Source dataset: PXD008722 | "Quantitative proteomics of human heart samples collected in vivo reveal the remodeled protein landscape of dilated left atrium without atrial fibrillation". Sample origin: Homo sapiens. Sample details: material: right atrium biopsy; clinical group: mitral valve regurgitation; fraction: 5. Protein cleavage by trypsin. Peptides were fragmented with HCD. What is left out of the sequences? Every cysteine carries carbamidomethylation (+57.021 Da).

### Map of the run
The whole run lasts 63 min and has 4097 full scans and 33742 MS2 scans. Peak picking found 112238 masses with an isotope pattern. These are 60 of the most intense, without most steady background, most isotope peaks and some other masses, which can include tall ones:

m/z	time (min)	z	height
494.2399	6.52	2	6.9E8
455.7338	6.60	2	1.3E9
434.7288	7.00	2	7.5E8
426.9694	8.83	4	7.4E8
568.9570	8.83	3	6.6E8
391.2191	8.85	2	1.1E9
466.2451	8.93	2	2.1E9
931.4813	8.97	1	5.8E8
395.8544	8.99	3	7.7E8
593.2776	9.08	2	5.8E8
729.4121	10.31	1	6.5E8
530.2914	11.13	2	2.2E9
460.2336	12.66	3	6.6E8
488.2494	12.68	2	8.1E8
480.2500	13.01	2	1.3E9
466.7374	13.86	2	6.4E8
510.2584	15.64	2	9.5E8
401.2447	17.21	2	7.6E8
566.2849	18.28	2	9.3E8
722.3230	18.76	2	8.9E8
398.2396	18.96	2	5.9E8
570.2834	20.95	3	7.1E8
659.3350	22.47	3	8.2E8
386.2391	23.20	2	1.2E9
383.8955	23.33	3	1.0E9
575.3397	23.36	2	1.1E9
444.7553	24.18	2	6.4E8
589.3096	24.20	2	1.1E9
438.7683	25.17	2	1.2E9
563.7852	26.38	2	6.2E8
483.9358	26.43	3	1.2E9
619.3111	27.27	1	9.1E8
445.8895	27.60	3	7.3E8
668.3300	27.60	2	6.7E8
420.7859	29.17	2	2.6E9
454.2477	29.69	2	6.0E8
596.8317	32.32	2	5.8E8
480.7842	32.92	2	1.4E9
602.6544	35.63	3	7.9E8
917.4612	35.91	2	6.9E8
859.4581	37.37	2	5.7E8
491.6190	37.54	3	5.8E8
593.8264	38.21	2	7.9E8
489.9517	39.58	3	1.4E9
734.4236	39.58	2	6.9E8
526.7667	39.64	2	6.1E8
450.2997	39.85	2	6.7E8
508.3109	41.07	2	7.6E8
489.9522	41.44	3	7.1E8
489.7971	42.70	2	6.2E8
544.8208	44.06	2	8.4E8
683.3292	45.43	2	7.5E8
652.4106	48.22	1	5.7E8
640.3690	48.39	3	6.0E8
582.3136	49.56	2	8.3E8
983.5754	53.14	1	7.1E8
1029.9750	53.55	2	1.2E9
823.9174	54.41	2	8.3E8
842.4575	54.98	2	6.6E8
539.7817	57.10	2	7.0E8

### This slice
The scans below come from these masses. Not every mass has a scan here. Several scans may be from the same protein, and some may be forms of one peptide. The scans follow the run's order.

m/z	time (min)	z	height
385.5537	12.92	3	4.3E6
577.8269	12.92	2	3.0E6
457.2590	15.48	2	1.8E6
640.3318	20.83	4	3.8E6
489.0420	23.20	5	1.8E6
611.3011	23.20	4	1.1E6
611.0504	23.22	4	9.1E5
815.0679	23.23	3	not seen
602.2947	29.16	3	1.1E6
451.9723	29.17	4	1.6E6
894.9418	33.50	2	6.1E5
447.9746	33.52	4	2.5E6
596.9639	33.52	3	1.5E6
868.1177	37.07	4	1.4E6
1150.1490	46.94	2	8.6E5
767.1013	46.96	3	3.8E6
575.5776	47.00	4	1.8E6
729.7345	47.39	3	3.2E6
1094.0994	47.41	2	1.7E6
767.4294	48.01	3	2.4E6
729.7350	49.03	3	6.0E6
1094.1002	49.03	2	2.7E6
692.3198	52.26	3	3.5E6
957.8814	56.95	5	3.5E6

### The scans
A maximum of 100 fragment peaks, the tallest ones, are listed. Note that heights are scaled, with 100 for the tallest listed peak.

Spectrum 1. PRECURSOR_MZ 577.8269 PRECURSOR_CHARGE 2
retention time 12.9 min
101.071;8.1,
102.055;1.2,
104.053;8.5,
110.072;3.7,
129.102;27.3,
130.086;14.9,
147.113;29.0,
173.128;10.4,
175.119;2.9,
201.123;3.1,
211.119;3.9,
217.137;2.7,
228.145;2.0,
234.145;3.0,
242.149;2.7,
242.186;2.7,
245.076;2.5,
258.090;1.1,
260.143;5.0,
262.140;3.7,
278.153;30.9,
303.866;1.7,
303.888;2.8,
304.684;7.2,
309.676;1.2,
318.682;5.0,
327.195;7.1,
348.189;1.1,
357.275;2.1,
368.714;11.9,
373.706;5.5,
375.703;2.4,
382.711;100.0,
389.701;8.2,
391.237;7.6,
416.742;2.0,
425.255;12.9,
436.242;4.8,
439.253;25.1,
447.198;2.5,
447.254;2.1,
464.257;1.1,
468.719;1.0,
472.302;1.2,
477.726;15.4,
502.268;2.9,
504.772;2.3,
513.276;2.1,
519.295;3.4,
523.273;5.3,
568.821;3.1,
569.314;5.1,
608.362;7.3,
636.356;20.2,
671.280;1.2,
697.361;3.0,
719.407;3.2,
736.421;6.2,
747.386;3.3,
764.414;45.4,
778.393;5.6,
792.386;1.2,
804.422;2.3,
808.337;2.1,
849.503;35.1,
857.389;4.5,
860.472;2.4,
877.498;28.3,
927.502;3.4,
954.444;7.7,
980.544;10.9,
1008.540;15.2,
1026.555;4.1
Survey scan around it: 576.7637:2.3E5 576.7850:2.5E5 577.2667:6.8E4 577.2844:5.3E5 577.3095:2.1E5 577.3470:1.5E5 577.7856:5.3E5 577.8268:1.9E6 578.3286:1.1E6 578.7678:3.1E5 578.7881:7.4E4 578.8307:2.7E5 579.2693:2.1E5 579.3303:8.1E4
Peak identities: y(1) +K 147.113, y(2) +M 278.153, y(3) +I 391.237, y(4) +Q 519.295, y(6) +SI 719.407, y(8) +AH 927.502, y(8)++ 464.257, b(2) +AR 228.145, b(4) +AH 436.242, b(5) +S 523.273, b(5)++ 262.140, b(6) +I 636.356, b(6)++ 318.682, b(7) +Q 764.414, b(7)++ 382.711, b(8) +I 877.498, b(8)++ 439.253, b(9) +M 1008.540, b(9)++ 504.772, y(1)-H2O 129.102, y(1)-NH3 130.086, y(2)-H2O 260.143, y(4)-NH3 502.268, b(2)-NH3 211.119, b(6)-H2O++ 309.676, b(7)-NH3 747.386, b(7)-H2O++ 373.706, b(8)-NH3 860.472, a(6) 608.362, a(7) 736.421, a(8) 849.503, a(9) 980.544, precursor-H2O++ 568.821, precursor-NH3++ 569.314, SI-CO internal 173.128, SI internal 201.123, IQ internal 242.149, immonium Q 101.071, immonium M 104.053, immonium H 110.072
Match: ARAHSIQIMK - 99%

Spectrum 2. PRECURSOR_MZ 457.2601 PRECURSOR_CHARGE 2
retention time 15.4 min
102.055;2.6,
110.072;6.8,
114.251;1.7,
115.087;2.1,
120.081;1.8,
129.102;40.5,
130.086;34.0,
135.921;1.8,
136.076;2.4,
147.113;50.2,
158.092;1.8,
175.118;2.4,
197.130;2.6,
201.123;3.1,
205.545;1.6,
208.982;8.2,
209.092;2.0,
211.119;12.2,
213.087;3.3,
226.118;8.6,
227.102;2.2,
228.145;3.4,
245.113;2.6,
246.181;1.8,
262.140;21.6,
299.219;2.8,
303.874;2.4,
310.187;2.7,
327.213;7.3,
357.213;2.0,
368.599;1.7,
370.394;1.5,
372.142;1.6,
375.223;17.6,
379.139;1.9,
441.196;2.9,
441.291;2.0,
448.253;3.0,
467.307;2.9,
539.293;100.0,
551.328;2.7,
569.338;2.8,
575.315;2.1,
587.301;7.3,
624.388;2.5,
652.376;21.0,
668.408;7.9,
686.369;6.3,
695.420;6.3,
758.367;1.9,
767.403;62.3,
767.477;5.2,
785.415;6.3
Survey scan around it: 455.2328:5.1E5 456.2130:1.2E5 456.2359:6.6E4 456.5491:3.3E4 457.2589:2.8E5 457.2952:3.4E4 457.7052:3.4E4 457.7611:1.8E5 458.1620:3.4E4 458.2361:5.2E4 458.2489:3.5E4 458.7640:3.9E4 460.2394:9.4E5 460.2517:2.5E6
Peak identities: y(1) +K 147.113, y(2) +D 262.140, y(3) +L 375.223, y(5) +PD 587.301, y(6) +V 686.369, b(2) +AR 228.145, b(3) +V 327.213, b(5) +PD 539.293, b(6) +L 652.376, b(7) +D 767.403, y(1)-H2O 129.102, y(1)-NH3 130.086, y(2)-NH3 245.113, y(3)-H2O 357.213, b(2)-NH3 211.119, b(3)-NH3 310.187, a(3) 299.219, precursor-H2O++ 448.253, VP internal 197.130, PD internal 213.087, PDLD internal 441.196
Match: ARVPDLDK - 99%

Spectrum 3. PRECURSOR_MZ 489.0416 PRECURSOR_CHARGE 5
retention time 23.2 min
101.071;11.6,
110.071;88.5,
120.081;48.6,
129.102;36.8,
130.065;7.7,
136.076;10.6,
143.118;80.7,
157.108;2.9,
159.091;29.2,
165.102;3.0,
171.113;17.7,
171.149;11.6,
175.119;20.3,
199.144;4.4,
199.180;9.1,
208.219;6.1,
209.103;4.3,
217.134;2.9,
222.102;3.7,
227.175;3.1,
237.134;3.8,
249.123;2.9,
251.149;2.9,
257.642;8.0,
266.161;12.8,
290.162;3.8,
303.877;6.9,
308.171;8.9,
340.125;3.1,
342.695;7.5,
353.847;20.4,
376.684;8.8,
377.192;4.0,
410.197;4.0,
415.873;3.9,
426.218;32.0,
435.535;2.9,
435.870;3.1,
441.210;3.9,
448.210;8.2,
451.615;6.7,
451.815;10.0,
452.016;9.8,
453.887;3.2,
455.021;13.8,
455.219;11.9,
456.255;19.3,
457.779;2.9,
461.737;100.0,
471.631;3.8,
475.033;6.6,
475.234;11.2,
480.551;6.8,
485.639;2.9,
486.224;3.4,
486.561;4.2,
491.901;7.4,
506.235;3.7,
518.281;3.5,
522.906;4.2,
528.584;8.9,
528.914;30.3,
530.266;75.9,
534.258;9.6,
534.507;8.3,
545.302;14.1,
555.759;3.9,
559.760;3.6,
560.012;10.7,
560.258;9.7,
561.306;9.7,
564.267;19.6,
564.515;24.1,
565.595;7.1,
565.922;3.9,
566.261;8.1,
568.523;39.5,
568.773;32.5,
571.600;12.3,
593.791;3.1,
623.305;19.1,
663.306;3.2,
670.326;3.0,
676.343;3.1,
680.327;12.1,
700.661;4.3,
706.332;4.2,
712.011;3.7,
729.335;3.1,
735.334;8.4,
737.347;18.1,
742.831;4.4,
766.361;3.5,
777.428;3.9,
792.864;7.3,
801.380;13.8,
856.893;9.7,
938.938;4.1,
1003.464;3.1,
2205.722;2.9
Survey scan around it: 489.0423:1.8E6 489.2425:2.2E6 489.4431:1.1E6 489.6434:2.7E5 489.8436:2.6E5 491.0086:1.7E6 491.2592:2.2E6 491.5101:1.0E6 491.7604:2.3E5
Peak identities: y(1) +R 175.119, y(6)++ 376.684, y(7)++ +V 426.218, y(8)++ +A 461.737, y(9)++ +H 530.266, y(9)+++ 353.847, y(10)++ +W 623.305, y(10)+++ 415.873, y(11)++ +N 680.327, y(11)+++ 453.887, y(12)++ +N 737.347, y(12)+++ 491.901, y(13)++ +Q 801.380, y(15)++ +FQ 938.938, y(16)++ +E 1003.464, y(17)+++ +K 712.011, y(18)^5 +H 455.021, b(2) +AV 171.113, b(3) +H 308.171, y(1)-H2O 157.108, y(4)-NH3 518.281, y(6)-NH3 735.334, y(13)-NH3++ 792.864, y(14)-NH3++ 856.893, b(3)-H2O 290.162, a(2) 143.118, precursor-NH3^5 485.639, HA internal 209.103, VH internal 237.134, HK internal 266.161, immonium Q 101.071, immonium H 110.071, immonium F 120.081, immonium W 159.091, y(18)^5 M+1 455.219
Match: AVHKEFQQNNWHAVGCGFRR - 99%

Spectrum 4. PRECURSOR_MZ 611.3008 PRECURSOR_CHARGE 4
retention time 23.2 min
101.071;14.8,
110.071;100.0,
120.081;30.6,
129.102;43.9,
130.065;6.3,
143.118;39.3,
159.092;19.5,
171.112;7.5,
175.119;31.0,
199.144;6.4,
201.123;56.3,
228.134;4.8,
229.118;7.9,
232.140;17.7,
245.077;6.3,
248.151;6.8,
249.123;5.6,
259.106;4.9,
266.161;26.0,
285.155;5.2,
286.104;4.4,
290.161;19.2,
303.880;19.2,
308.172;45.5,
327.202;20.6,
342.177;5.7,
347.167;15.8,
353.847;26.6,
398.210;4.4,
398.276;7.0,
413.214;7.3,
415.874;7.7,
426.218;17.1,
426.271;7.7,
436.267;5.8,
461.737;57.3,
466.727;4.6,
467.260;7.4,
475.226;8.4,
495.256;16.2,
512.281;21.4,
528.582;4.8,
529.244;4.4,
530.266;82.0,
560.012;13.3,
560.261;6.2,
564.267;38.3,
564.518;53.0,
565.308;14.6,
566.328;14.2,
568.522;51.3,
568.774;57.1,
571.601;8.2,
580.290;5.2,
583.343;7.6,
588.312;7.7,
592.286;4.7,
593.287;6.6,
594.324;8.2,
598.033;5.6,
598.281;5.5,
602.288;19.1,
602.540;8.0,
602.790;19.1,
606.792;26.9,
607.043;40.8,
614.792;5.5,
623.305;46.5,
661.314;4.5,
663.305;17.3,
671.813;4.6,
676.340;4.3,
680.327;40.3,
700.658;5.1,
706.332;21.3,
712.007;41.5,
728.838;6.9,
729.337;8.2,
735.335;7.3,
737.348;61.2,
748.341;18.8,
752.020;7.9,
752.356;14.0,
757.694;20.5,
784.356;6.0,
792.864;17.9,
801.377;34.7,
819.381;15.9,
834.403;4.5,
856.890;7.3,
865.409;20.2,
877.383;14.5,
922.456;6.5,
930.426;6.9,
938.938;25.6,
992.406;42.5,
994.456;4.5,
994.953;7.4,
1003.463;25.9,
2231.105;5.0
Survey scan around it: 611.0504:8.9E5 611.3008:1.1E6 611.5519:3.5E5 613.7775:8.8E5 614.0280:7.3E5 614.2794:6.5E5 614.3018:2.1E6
Peak identities: y(1) +R 175.119, y(6) 752.356, y(7)++ +V 426.218, y(8)++ +A 461.737, y(9)++ +H 530.266, y(9)+++ 353.847, y(10)++ +W 623.305, y(10)+++ 415.874, y(11)++ +N 680.327, y(12)++ +N 737.348, y(13)++ +Q 801.377, y(14)++ +Q 865.409, y(15)++ +F 938.938, y(16)++ +E 1003.463, y(17)+++ +K 712.007, y(18)+++ +H 757.694, y(18)++++ 568.522, y(19)++++ +V 593.287, b(2) +AV 171.112, b(3) +H 308.172, b(4) +K 436.267, b(5) +E 565.308, y(6)-NH3 735.335, y(7)-NH3 834.403, y(10)-NH3++ 614.792, y(11)-NH3++ 671.813, y(12)-NH3++ 728.838, y(13)-NH3++ 792.864, y(14)-NH3++ 856.890, y(15)-NH3++ 930.426, y(16)-H2O++ 994.456, y(16)-NH3++ 994.953, b(3)-H2O 290.161, a(2) 143.118, precursor-NH3++++ 606.792, AVG internal 228.134, HK internal 266.161, immonium Q 101.071, immonium H 110.071, immonium F 120.081, immonium W 159.092, y(18)++++ M+1 568.774, precursor-NH3++++ M+1 607.043, y(12)-NH3++ M+1 729.337
Match: AVHKEFQQNNWHAVGCGFRR isolated at M+1 - 99%

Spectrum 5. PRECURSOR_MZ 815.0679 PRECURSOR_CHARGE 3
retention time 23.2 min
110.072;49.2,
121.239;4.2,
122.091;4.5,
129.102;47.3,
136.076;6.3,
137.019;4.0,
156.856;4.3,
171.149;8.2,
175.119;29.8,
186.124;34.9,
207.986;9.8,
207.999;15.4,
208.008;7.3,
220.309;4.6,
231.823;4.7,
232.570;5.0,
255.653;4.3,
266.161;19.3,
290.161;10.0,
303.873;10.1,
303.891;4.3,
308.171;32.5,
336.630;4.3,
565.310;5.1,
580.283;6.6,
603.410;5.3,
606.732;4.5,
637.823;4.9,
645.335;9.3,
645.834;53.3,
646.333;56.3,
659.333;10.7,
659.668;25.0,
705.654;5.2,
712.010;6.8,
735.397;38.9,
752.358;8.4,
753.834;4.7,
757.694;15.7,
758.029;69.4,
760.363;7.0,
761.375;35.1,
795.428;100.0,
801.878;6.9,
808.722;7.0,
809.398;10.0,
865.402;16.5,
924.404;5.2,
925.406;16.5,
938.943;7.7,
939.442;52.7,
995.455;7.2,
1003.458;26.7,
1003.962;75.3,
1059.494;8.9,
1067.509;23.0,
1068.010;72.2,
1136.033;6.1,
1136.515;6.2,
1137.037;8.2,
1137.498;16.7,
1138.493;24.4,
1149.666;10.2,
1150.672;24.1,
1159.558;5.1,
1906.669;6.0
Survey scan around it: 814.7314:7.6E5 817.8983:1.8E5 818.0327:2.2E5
Peak identities: y(1) +R 175.119, y(6) 752.358, y(14)++ 865.402, y(15)++ +F 938.943, y(16)++ +E 1003.458, y(17)++ +K 1067.509, y(17)+++ 712.010, y(18)++ +H 1136.033, y(18)+++ 757.694, b(3) +AVH 308.171, b(5) +KE 565.310, b(12)++ 760.363, b(3)-H2O 290.161, precursor-NH3+++ 808.722, immonium H 110.072, y(18)+++ M+1 758.029, y(15)++ M+1 939.442, y(16)++ M+1 1003.962, y(17)++ M+1 1068.010
Match: AVHKEFQQNNWHAVGCGFRR isolated at M+2 - 90%

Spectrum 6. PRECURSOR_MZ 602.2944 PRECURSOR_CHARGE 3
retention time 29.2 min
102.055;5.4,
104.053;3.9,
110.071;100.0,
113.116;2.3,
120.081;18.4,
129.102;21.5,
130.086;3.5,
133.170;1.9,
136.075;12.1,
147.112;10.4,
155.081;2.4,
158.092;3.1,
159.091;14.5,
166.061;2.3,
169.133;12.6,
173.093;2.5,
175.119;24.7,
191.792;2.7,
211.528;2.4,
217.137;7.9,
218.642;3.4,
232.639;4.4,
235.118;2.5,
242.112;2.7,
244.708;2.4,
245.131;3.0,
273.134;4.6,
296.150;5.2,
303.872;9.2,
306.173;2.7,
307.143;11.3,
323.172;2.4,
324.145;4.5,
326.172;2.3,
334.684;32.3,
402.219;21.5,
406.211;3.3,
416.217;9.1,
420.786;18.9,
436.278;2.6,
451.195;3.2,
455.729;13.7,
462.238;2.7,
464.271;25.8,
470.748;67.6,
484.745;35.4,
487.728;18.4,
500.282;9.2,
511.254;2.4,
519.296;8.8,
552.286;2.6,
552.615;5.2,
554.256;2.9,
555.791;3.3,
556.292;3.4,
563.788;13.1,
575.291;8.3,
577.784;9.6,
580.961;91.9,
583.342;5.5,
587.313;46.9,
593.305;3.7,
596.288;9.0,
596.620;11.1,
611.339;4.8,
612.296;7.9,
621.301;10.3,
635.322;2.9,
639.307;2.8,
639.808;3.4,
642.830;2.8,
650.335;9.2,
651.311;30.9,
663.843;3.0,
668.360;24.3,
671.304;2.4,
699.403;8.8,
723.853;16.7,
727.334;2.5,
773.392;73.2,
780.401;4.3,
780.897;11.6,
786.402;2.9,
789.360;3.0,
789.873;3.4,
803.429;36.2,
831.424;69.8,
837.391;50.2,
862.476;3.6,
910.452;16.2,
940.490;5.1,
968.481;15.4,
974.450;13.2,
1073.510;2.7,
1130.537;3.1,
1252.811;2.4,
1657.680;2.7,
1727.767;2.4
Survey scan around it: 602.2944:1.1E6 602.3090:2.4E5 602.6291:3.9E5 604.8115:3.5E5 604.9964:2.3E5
Peak identities: y(1) +R 175.119, y(3) +M(+15.99)E 451.195, y(5) +SL 651.311, y(6) +W 837.391, y(7) +H 974.450, y(7)++ 487.728, y(10)++ +FGY 671.304, b(4) 464.271, b(4)++ 232.639, b(5) +F 611.339, b(5)++ 306.173, b(6) +G 668.360, b(6)++ 334.684, b(7) +Y 831.424, b(7)++ 416.217, b(8) +H 968.481, b(8)++ 484.745, b(9)++ +W 577.784, b(10)++ +S 621.301, y(1)-NH3 158.092, y(4)-CH4SO 500.282, y(5)-CH4SO 587.313, y(6)-CH4SO 773.392, y(7)-CH4SO 910.452, y(7)-CH4SO++ 455.729, y(8)-CH4SO 1073.510, y(9)-CH4SO 1130.537, y(10)-CH4SO++ 639.307, b(2)-NH3++ 120.081, b(6)-NH3++ 326.172, b(10)-H2O++ 612.296, a(4) 436.278, a(5) 583.342, a(7) 803.429, a(8) 940.490, precursor-CH4SO+++ 580.961, precursor-H2O+++ 596.288, precursor-NH3+++ 596.620, HW-CO internal 296.150, HW internal 324.145, immonium E 102.055, immonium M 104.053, immonium H 110.071, immonium Y 136.075, immonium W 159.091, y(10)-CH4SO++ M+1 639.808
Match: RVAHFGYHWSLM(+15.99)ER - 99%

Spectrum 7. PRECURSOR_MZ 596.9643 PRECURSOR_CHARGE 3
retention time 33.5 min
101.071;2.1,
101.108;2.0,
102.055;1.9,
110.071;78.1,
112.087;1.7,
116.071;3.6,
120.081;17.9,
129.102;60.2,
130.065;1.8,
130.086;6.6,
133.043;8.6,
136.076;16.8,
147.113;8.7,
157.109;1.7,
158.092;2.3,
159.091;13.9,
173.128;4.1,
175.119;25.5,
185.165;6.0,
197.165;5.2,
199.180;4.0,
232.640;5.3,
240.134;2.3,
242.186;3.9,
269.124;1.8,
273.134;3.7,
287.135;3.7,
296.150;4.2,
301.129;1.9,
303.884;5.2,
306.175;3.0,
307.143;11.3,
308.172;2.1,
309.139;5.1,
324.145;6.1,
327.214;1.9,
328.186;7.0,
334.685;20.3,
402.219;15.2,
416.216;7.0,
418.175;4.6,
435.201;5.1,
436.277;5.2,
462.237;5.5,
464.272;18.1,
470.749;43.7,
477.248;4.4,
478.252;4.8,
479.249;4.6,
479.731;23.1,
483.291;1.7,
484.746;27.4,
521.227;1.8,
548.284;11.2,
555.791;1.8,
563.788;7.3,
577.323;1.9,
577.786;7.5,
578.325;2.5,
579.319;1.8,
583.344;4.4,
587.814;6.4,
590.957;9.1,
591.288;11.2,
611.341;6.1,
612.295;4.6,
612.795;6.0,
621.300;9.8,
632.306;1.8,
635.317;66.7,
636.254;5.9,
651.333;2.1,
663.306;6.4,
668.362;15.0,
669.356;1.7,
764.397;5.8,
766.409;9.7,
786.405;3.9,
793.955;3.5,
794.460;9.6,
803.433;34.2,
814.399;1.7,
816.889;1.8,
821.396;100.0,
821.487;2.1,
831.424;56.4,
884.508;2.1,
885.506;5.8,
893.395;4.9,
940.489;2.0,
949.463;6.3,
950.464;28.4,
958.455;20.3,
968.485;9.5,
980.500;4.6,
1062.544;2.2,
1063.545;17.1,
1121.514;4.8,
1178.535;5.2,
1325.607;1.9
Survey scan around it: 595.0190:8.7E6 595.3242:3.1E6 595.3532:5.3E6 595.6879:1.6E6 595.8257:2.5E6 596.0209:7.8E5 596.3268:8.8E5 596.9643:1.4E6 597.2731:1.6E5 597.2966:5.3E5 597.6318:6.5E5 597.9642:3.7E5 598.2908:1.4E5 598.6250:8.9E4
Relative to scan 6, the neutral mass is about 15.99 Da lighter. The peaks in common include scan 6's b(6)++, b(7), b(7)++, b(8), b(8)++, b(9)++, b(10)++ and y(1). Shifted by that mass, divided by the ion's charge: that scan's y(3) to 435.201, y(5) to 635.317, y(6) to 821.396, y(7) to 958.455, y(7)++ to 479.731.
Peak identities: y(1) +R 175.119, y(3) +ME 435.201, y(4) +L 548.284, y(5) +S 635.317, y(6) +W 821.396, y(7) +H 958.455, y(7)++ 479.731, y(8) +Y 1121.514, y(9) +G 1178.535, y(10) +F 1325.607, y(10)++ 663.306, y(13)++ +VAH 816.889, b(3) +RVA 327.214, b(4) +H 464.272, b(4)++ 232.640, b(5) +F 611.341, b(5)++ 306.175, b(6) +G 668.362, b(6)++ 334.685, b(7) +Y 831.424, b(7)++ 416.216, b(8) +H 968.485, b(8)++ 484.746, b(9)++ +W 577.786, b(10)++ +S 621.300, y(1)-H2O 157.109, y(1)-NH3 158.092, y(2)-NH3 287.135, y(3)-NH3 418.175, b(2)-NH3++ 120.081, b(6)-NH3 651.333, b(7)-NH3 814.399, b(8)-H2O 950.464, b(10)-H2O++ 612.295, a(4) 436.277, a(5) 583.344, a(7) 803.433, a(8) 940.489, precursor-H2O+++ 590.957, precursor-NH3+++ 591.288, YH-CO internal 273.134, HW-CO internal 296.150, YH internal 301.129, VAH internal 308.172, HW internal 324.145, immonium E 102.055, immonium H 110.071, immonium R-NH3 112.087, immonium Y 136.076, immonium W 159.091, b(10)-H2O++ M+1 612.795
Match: RVAHFGYHWSLMER - 99%

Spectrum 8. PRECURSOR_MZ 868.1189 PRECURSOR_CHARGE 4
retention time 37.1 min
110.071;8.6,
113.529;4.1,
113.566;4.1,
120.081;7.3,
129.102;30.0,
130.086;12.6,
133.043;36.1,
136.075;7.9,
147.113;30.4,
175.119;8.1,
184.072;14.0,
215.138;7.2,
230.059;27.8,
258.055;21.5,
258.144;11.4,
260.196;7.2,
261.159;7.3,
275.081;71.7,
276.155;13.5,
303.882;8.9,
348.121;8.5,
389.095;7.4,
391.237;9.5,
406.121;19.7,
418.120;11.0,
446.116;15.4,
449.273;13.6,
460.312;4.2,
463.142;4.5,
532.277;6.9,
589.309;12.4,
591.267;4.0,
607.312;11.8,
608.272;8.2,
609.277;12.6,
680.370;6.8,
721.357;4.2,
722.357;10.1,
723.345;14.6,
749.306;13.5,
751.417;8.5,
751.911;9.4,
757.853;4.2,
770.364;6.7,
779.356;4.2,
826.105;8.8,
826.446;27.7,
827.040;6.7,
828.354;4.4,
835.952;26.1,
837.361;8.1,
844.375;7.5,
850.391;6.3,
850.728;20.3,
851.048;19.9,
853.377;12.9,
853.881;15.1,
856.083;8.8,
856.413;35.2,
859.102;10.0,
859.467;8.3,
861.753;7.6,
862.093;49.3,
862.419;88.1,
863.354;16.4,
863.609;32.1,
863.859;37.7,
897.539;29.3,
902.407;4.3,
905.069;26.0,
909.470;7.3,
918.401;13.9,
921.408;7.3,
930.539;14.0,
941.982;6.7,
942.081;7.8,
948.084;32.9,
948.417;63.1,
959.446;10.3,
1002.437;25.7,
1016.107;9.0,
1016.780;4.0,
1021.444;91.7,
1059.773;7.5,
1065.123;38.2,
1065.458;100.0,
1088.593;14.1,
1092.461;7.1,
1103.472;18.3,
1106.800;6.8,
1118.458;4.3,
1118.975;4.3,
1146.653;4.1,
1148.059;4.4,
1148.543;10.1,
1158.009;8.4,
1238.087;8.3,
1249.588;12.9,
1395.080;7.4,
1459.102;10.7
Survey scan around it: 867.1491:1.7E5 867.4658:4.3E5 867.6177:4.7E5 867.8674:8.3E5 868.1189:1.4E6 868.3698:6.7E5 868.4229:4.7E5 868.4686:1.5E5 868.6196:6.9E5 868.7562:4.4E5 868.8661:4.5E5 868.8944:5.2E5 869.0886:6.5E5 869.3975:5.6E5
Peak identities: nothing assigned
Match: no confident match

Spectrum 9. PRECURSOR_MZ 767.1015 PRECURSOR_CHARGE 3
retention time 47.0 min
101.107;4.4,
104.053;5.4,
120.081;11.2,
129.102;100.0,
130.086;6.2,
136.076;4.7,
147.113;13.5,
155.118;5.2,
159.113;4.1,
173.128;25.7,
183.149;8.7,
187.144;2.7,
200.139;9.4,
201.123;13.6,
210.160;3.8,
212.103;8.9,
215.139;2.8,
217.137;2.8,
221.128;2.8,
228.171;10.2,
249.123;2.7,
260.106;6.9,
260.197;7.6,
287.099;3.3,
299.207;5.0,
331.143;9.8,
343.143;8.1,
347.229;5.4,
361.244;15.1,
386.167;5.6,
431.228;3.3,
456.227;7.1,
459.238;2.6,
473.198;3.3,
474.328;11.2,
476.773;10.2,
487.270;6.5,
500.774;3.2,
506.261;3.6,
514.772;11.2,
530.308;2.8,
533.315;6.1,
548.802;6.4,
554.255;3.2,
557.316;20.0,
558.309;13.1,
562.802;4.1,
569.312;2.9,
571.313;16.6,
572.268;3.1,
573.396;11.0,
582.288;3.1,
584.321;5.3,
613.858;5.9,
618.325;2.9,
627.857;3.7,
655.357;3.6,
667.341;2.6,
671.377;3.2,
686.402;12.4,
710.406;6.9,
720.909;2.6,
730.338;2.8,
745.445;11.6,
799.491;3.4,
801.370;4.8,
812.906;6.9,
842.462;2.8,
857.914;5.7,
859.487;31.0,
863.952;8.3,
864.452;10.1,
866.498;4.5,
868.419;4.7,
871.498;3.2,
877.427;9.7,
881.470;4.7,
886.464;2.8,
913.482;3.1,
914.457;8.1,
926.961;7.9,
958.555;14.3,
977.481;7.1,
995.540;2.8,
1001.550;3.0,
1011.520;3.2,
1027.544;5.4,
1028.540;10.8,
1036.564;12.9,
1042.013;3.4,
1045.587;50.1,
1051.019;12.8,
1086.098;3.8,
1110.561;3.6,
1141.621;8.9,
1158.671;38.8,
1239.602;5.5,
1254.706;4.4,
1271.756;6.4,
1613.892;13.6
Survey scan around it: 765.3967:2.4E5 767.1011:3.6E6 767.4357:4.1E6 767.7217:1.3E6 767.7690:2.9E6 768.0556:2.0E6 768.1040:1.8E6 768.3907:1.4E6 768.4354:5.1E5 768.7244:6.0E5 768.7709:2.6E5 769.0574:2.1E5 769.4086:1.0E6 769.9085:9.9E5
Peak identities: y(1) +K 147.113, y(2) +I 260.197, y(3) +T 361.244, y(4) +I 474.328, y(5) +V 573.396, y(7) +GD 745.445, y(8) +N 859.487, y(9) +V 958.555, y(10) +S 1045.587, y(11) +I 1158.671, y(12) +I 1271.756, y(15) +PNM 1613.892, y(16)++ +K 871.498, y(20)++ 1036.564, y(21)++ +V 1086.098, b(2) +KV 228.171, b(3) +A 299.207, b(5) +GM 487.270, b(6) +A 558.309, b(7) +K 686.402, b(10) +PNM 1028.540, b(10)++ 514.772, b(11) +I 1141.621, b(11)++ 571.313, b(12) +I 1254.706, b(12)++ 627.857, b(13)++ +S 671.377, b(14)++ +V 720.909, b(17)++ +NGD 863.952, b(18)++ +V 913.482, y(1)-H2O 129.102, y(1)-NH3 130.086, y(8)-NH3 842.462, b(2)-H2O 210.160, b(10)-NH3 1011.520, b(10)-NH3++ 506.261, b(11)-NH3++ 562.802, a(1) 101.107, a(6) 530.308, IT-CO internal 187.144, AK internal 200.139, PN internal 212.103, IT internal 215.139, AGM internal 260.106, NGD internal 287.099, AGMA internal 331.143, PNM internal 343.143, VNGD internal 386.167, PNMI internal 456.227, PNMII internal 569.312, immonium M 104.053, b(17)++ M+1 864.452
Match: KVAGMAKPNMIISVNGDVITIK - 99%
Looks chimeric with: SIFTVEGAEKEDEGVYTVTVK, charge 3, m/z 767.72; its peaks: b(2) 201.123, y(3) 347.229, y(6) 710.406, y(8) 866.498, y(9) 995.540, y(10) 1110.561, y(11) 1239.602

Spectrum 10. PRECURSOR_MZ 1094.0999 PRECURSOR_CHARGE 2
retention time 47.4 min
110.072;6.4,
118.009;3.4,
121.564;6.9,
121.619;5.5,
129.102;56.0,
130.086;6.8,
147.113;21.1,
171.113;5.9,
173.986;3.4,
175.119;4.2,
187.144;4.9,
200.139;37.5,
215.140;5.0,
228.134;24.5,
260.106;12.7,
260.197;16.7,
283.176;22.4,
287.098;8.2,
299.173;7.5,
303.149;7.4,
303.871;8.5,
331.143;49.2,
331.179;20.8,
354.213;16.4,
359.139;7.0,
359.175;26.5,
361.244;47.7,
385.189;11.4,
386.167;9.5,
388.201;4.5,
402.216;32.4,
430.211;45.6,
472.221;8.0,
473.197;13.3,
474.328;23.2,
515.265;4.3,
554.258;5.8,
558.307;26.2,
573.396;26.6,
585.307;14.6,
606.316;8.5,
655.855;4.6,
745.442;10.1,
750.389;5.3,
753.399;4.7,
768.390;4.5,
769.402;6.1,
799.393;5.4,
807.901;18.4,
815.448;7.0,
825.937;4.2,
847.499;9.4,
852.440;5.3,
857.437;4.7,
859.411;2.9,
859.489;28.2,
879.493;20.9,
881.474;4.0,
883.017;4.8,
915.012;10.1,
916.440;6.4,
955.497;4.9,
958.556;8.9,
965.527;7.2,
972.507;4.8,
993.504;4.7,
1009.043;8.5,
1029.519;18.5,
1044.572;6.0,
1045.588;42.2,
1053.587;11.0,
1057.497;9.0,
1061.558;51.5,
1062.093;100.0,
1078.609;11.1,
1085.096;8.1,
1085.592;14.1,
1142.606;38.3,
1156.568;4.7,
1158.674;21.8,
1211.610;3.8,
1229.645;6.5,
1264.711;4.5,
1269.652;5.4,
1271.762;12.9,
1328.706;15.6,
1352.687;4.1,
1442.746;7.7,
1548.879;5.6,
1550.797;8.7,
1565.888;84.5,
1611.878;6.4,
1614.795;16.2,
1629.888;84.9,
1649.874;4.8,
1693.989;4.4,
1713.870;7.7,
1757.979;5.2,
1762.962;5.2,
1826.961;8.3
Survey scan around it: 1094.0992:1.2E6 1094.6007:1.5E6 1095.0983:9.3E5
Against scan 9, the neutral mass is about 112.10 Da lighter. The peaks in common include that scan's y(4), y(5), y(7), y(8), y(9), y(10), y(11) and y(12). Moved by the same mass, divided by the ion's charge: scan 9's b(10) to 916.440 (b(9) here), b(11) to 1029.519 (b(10) here), b(11)++ to 515.265 (b(10)++ here), b(12) to 1142.606 (b(11) here), b(17)++ to 807.901 (b(16)++ here).
Peak identities: y(1) +K 147.113, y(2) +I 260.197, y(3) +T 361.244, y(4) +I 474.328, y(5) +V 573.396, y(7) +GD 745.442, y(8) +N 859.489, y(9) +V 958.556, y(10) +S 1045.588, y(11) +I 1158.674, y(12) +I 1271.762, y(15) +PNM(+15.99) 1629.888, y(15)++ 815.448, y(16) +K 1757.979, y(16)++ 879.493, y(17)++ +A 915.012, y(19)++ +GM 1009.043, y(20)++ +A 1044.572, b(2) +VA 171.113, b(3) +G 228.134, b(4) +M 359.175, b(5) +A 430.211, b(6) +K 558.307, b(8) +PN 769.402, b(9) +M(+15.99) 916.440, b(10) +I 1029.519, b(10)++ 515.265, b(11) +I 1142.606, b(12) +S 1229.645, b(13) +V 1328.706, b(14) +N 1442.746, b(15)++ +G 750.389, b(16) +D 1614.795, b(16)++ 807.901, b(17) +V 1713.870, b(17)++ 857.437, b(18) +I 1826.961, y(1)-H2O 129.102, y(1)-NH3 130.086, y(15)-CH4SO 1565.888, y(15)-H2O 1611.878, y(16)-CH4SO 1693.989, y(16)-CH4SO++ 847.499, y(17)-CH4SO++ 883.017, b(9)-CH4SO 852.440, b(10)-CH4SO 965.527, b(11)-CH4SO 1078.609, b(12)-H2O++ 606.316, b(13)-CH4SO 1264.711, b(13)-H2O++ 655.855, b(16)-CH4SO 1550.797, b(16)-NH3++ 799.393, b(17)-CH4SO 1649.874, b(18)-CH4SO 1762.962, b(19)-H2O++ 955.497, a(3) 200.139, a(4) 331.179, a(5) 402.216, precursor-CH4SO++ 1062.093, precursor-H2O++ 1085.096, precursor-NH3++ 1085.592, IT-CO internal 187.144, IT internal 215.140, AGM internal 260.106, NGD internal 287.098, AGMA internal 331.143, PNM(+15.99) internal 359.139, VNGD internal 386.167, GMAK internal 388.201, PNM(+15.99)I internal 472.221, PNM(+15.99)II internal 585.307
Match: VAGMAKPNM(+15.99)IISVNGDVITIK - 99%

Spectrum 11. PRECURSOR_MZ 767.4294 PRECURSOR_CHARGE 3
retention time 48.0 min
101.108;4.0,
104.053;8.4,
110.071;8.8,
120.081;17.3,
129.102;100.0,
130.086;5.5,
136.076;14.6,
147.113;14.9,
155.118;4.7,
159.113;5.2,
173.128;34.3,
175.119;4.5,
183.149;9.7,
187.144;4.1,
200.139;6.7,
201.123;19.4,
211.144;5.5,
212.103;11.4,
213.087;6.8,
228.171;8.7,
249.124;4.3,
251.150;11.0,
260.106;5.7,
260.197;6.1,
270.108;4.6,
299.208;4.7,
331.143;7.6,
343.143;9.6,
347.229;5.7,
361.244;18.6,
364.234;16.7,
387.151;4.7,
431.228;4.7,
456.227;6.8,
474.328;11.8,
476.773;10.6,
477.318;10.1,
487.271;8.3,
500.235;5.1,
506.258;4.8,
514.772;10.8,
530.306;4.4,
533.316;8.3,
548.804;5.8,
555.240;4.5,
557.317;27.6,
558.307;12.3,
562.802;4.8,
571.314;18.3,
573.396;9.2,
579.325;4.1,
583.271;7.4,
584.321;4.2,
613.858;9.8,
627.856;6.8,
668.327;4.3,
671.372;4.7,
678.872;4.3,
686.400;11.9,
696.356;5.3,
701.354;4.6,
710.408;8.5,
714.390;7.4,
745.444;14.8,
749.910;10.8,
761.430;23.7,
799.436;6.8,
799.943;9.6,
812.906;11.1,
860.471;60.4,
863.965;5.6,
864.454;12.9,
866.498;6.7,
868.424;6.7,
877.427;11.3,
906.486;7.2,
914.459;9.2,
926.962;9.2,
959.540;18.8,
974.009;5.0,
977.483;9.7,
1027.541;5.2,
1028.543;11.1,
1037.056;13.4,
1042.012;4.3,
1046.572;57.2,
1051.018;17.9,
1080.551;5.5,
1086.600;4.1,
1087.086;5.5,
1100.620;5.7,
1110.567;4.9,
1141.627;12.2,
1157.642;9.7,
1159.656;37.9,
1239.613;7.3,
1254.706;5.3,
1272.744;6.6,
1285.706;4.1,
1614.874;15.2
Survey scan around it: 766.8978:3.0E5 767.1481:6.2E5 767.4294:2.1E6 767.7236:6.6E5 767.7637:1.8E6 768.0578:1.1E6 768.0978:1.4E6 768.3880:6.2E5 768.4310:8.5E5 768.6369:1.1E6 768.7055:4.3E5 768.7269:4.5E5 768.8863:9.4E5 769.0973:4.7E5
Compared with scan 9, the neutral mass is about 0.98 Da heavier. The peaks in common include scan 9's b(12)++, b(13)++, y(1), y(2), y(3), y(4), y(5) and y(7). Shifted by that mass: that scan's y(8) to 860.471, y(9) to 959.540, y(10) to 1046.572, y(11) to 1159.656, y(12) to 1272.744.
Peak identities: y(1) +K 147.113, y(2) +I 260.197, y(3) +T 361.244, y(4) +I 474.328, y(5) +V 573.396, y(7) +GD 745.444, y(8) +N(+0.98) 860.471, y(9) +V 959.540, y(10) +S 1046.572, y(11) +I 1159.656, y(12) +I 1272.744, y(15) +PNM 1614.874, y(20)++ 1037.056, y(21)++ +V 1086.600, b(2) +KV 228.171, b(3) +A 299.208, b(5) +GM 487.271, b(6) +A 558.307, b(7) +K 686.400, b(10) +PNM 1028.543, b(10)++ 514.772, b(11) +I 1141.627, b(11)++ 571.314, b(12) +I 1254.706, b(12)++ 627.856, b(13)++ +S 671.372, y(1)-H2O 129.102, y(1)-NH3 130.086, b(2)-NH3 211.144, b(10)-NH3++ 506.258, b(11)-NH3++ 562.802, a(1) 101.108, precursor-H2O+++ 761.430, IS-CO internal 173.128, AK internal 200.139, IS internal 201.123, PN internal 212.103, AGM internal 260.106, AGMA internal 331.143, PNM internal 343.143, VN(+0.98)GD internal 387.151, PNMI internal 456.227, immonium M 104.053
Match: KVAGMAKPNMIISVN(+0.98)GDVITIK - 99%

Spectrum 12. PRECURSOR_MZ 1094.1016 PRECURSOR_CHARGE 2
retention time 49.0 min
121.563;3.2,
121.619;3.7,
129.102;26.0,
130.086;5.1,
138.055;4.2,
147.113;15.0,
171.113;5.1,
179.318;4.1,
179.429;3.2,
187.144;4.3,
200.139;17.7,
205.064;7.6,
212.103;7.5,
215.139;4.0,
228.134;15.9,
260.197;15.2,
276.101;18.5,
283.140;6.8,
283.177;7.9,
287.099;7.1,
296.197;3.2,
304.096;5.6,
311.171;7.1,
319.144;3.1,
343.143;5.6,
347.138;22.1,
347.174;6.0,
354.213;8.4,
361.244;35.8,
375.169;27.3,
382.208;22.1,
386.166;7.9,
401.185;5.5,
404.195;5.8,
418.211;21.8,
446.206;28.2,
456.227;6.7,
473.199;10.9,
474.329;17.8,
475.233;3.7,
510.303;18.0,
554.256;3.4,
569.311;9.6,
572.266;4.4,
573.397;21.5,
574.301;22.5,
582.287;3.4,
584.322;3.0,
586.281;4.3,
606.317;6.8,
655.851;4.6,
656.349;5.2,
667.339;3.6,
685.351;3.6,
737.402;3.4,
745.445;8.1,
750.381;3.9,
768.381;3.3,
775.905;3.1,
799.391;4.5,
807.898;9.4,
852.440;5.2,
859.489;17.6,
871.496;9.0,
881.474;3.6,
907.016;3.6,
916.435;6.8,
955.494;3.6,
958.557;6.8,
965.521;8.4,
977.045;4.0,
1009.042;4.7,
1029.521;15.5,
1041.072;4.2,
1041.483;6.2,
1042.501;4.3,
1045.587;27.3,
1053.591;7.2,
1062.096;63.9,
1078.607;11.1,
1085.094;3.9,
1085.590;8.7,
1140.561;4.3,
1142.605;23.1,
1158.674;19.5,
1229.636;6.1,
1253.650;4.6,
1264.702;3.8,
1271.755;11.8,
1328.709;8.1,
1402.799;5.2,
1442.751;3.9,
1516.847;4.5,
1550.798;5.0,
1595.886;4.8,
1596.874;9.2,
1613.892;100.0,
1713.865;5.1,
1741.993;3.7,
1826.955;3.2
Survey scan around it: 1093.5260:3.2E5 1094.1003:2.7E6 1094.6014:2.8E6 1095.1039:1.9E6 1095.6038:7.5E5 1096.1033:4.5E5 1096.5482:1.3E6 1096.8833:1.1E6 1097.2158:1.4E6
Same precursor as scan 10, but 2 min later. A modification may sit on another residue here, which would move the fragments between the two sites. Recurring here: that scan's y(5), y(7), y(8), y(9), y(10), y(11), y(12) and y(19)++.
Peak identities: y(1) +K 147.113, y(2) +I 260.197, y(3) +T 361.244, y(4) +I 474.329, y(5) +V 573.397, y(7) +GD 745.445, y(8) +N 859.489, y(9) +V 958.557, y(10) +S 1045.587, y(11) +I 1158.674, y(12) +I 1271.755, y(13) +M 1402.799, y(14) +N 1516.847, y(15) +P 1613.892, y(16) +K 1741.993, y(16)++ 871.496, y(17)++ +A 907.016, y(19)++ +GM(+15.99) 1009.042, b(2) +VA 171.113, b(3) +G 228.134, b(4) +M(+15.99) 375.169, b(5) +A 446.206, b(6) +K 574.301, b(9) +PNM 916.435, b(10) +I 1029.521, b(11) +I 1142.605, b(12) +S 1229.636, b(13) +V 1328.709, b(14) +N 1442.751, b(15)++ +G 750.381, b(16)++ +D 807.898, b(17) +V 1713.865, b(18) +I 1826.955, y(1)-H2O 129.102, y(1)-NH3 130.086, y(15)-H2O 1595.886, y(15)-NH3 1596.874, y(19)-CH4SO++ 977.045, b(4)-CH4SO 311.171, b(5)-CH4SO 382.208, b(6)-CH4SO 510.303, b(9)-CH4SO 852.440, b(10)-CH4SO 965.521, b(11)-CH4SO 1078.607, b(12)-H2O++ 606.317, b(13)-CH4SO 1264.702, b(13)-H2O++ 655.851, b(13)-NH3++ 656.349, b(16)-CH4SO 1550.798, b(16)-NH3++ 799.391, b(19)-H2O++ 955.494, a(3) 200.139, a(4) 347.174, a(5) 418.211, precursor-CH4SO++ 1062.096, precursor-H2O++ 1085.094, precursor-NH3++ 1085.590, IT-CO internal 187.144, GM(+15.99) internal 205.064, PN internal 212.103, IT internal 215.139, AGM(+15.99) internal 276.101, NGD internal 287.099, PNM internal 343.143, AGM(+15.99)A internal 347.138, VNGD internal 386.166, GM(+15.99)AK internal 404.195, PNMI internal 456.227, PNMII internal 569.311
Match: VAGM(+15.99)AKPNMIISVNGDVITIK - 99%

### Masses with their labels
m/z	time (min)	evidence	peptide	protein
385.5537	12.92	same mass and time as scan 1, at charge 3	ARAHSIQIMK	RPL18A
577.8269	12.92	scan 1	ARAHSIQIMK	RPL18A
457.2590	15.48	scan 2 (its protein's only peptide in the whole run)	ARVPDLDK	GABARAPL1 (rests on one peptide)
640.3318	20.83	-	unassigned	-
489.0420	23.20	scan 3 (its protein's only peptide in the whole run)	AVHKEFQQNNWHAVGCGFRR	MAT2B (rests on one peptide)
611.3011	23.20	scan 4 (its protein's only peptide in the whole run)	AVHKEFQQNNWHAVGCGFRR isolated at M+1	MAT2B (rests on one peptide)
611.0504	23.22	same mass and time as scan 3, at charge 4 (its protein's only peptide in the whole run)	AVHKEFQQNNWHAVGCGFRR	MAT2B (rests on one peptide)
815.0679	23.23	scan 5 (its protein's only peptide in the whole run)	AVHKEFQQNNWHAVGCGFRR isolated at M+2	MAT2B (rests on one peptide)
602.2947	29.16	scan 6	RVAHFGYHWSLM(+15.99)ER	NDUFA1
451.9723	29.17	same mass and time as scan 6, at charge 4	RVAHFGYHWSLM(+15.99)ER	NDUFA1
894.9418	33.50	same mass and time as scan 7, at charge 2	RVAHFGYHWSLMER	NDUFA1
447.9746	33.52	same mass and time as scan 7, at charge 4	RVAHFGYHWSLMER	NDUFA1
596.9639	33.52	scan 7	RVAHFGYHWSLMER	NDUFA1
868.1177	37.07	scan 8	unassigned	-
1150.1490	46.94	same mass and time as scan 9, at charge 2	KVAGMAKPNMIISVNGDVITIK	FABP4
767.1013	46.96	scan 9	KVAGMAKPNMIISVNGDVITIK	FABP4
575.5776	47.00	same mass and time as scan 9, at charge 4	KVAGMAKPNMIISVNGDVITIK	FABP4
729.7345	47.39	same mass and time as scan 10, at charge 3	VAGMAKPNM(+15.99)IISVNGDVITIK	FABP4
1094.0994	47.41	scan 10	VAGMAKPNM(+15.99)IISVNGDVITIK	FABP4
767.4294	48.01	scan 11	KVAGMAKPNMIISVN(+0.98)GDVITIK	FABP4
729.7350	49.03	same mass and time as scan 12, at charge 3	VAGM(+15.99)AKPNMIISVNGDVITIK	FABP4
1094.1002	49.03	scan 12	VAGM(+15.99)AKPNMIISVNGDVITIK	FABP4
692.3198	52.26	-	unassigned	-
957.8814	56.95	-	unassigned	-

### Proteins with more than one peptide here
- Scans 9, 10, 11 and 12: 2 peptides of Fatty acid-binding protein, adipocyte (FABP4, P15090). These scans cover residues 32-53 of its 132 residues.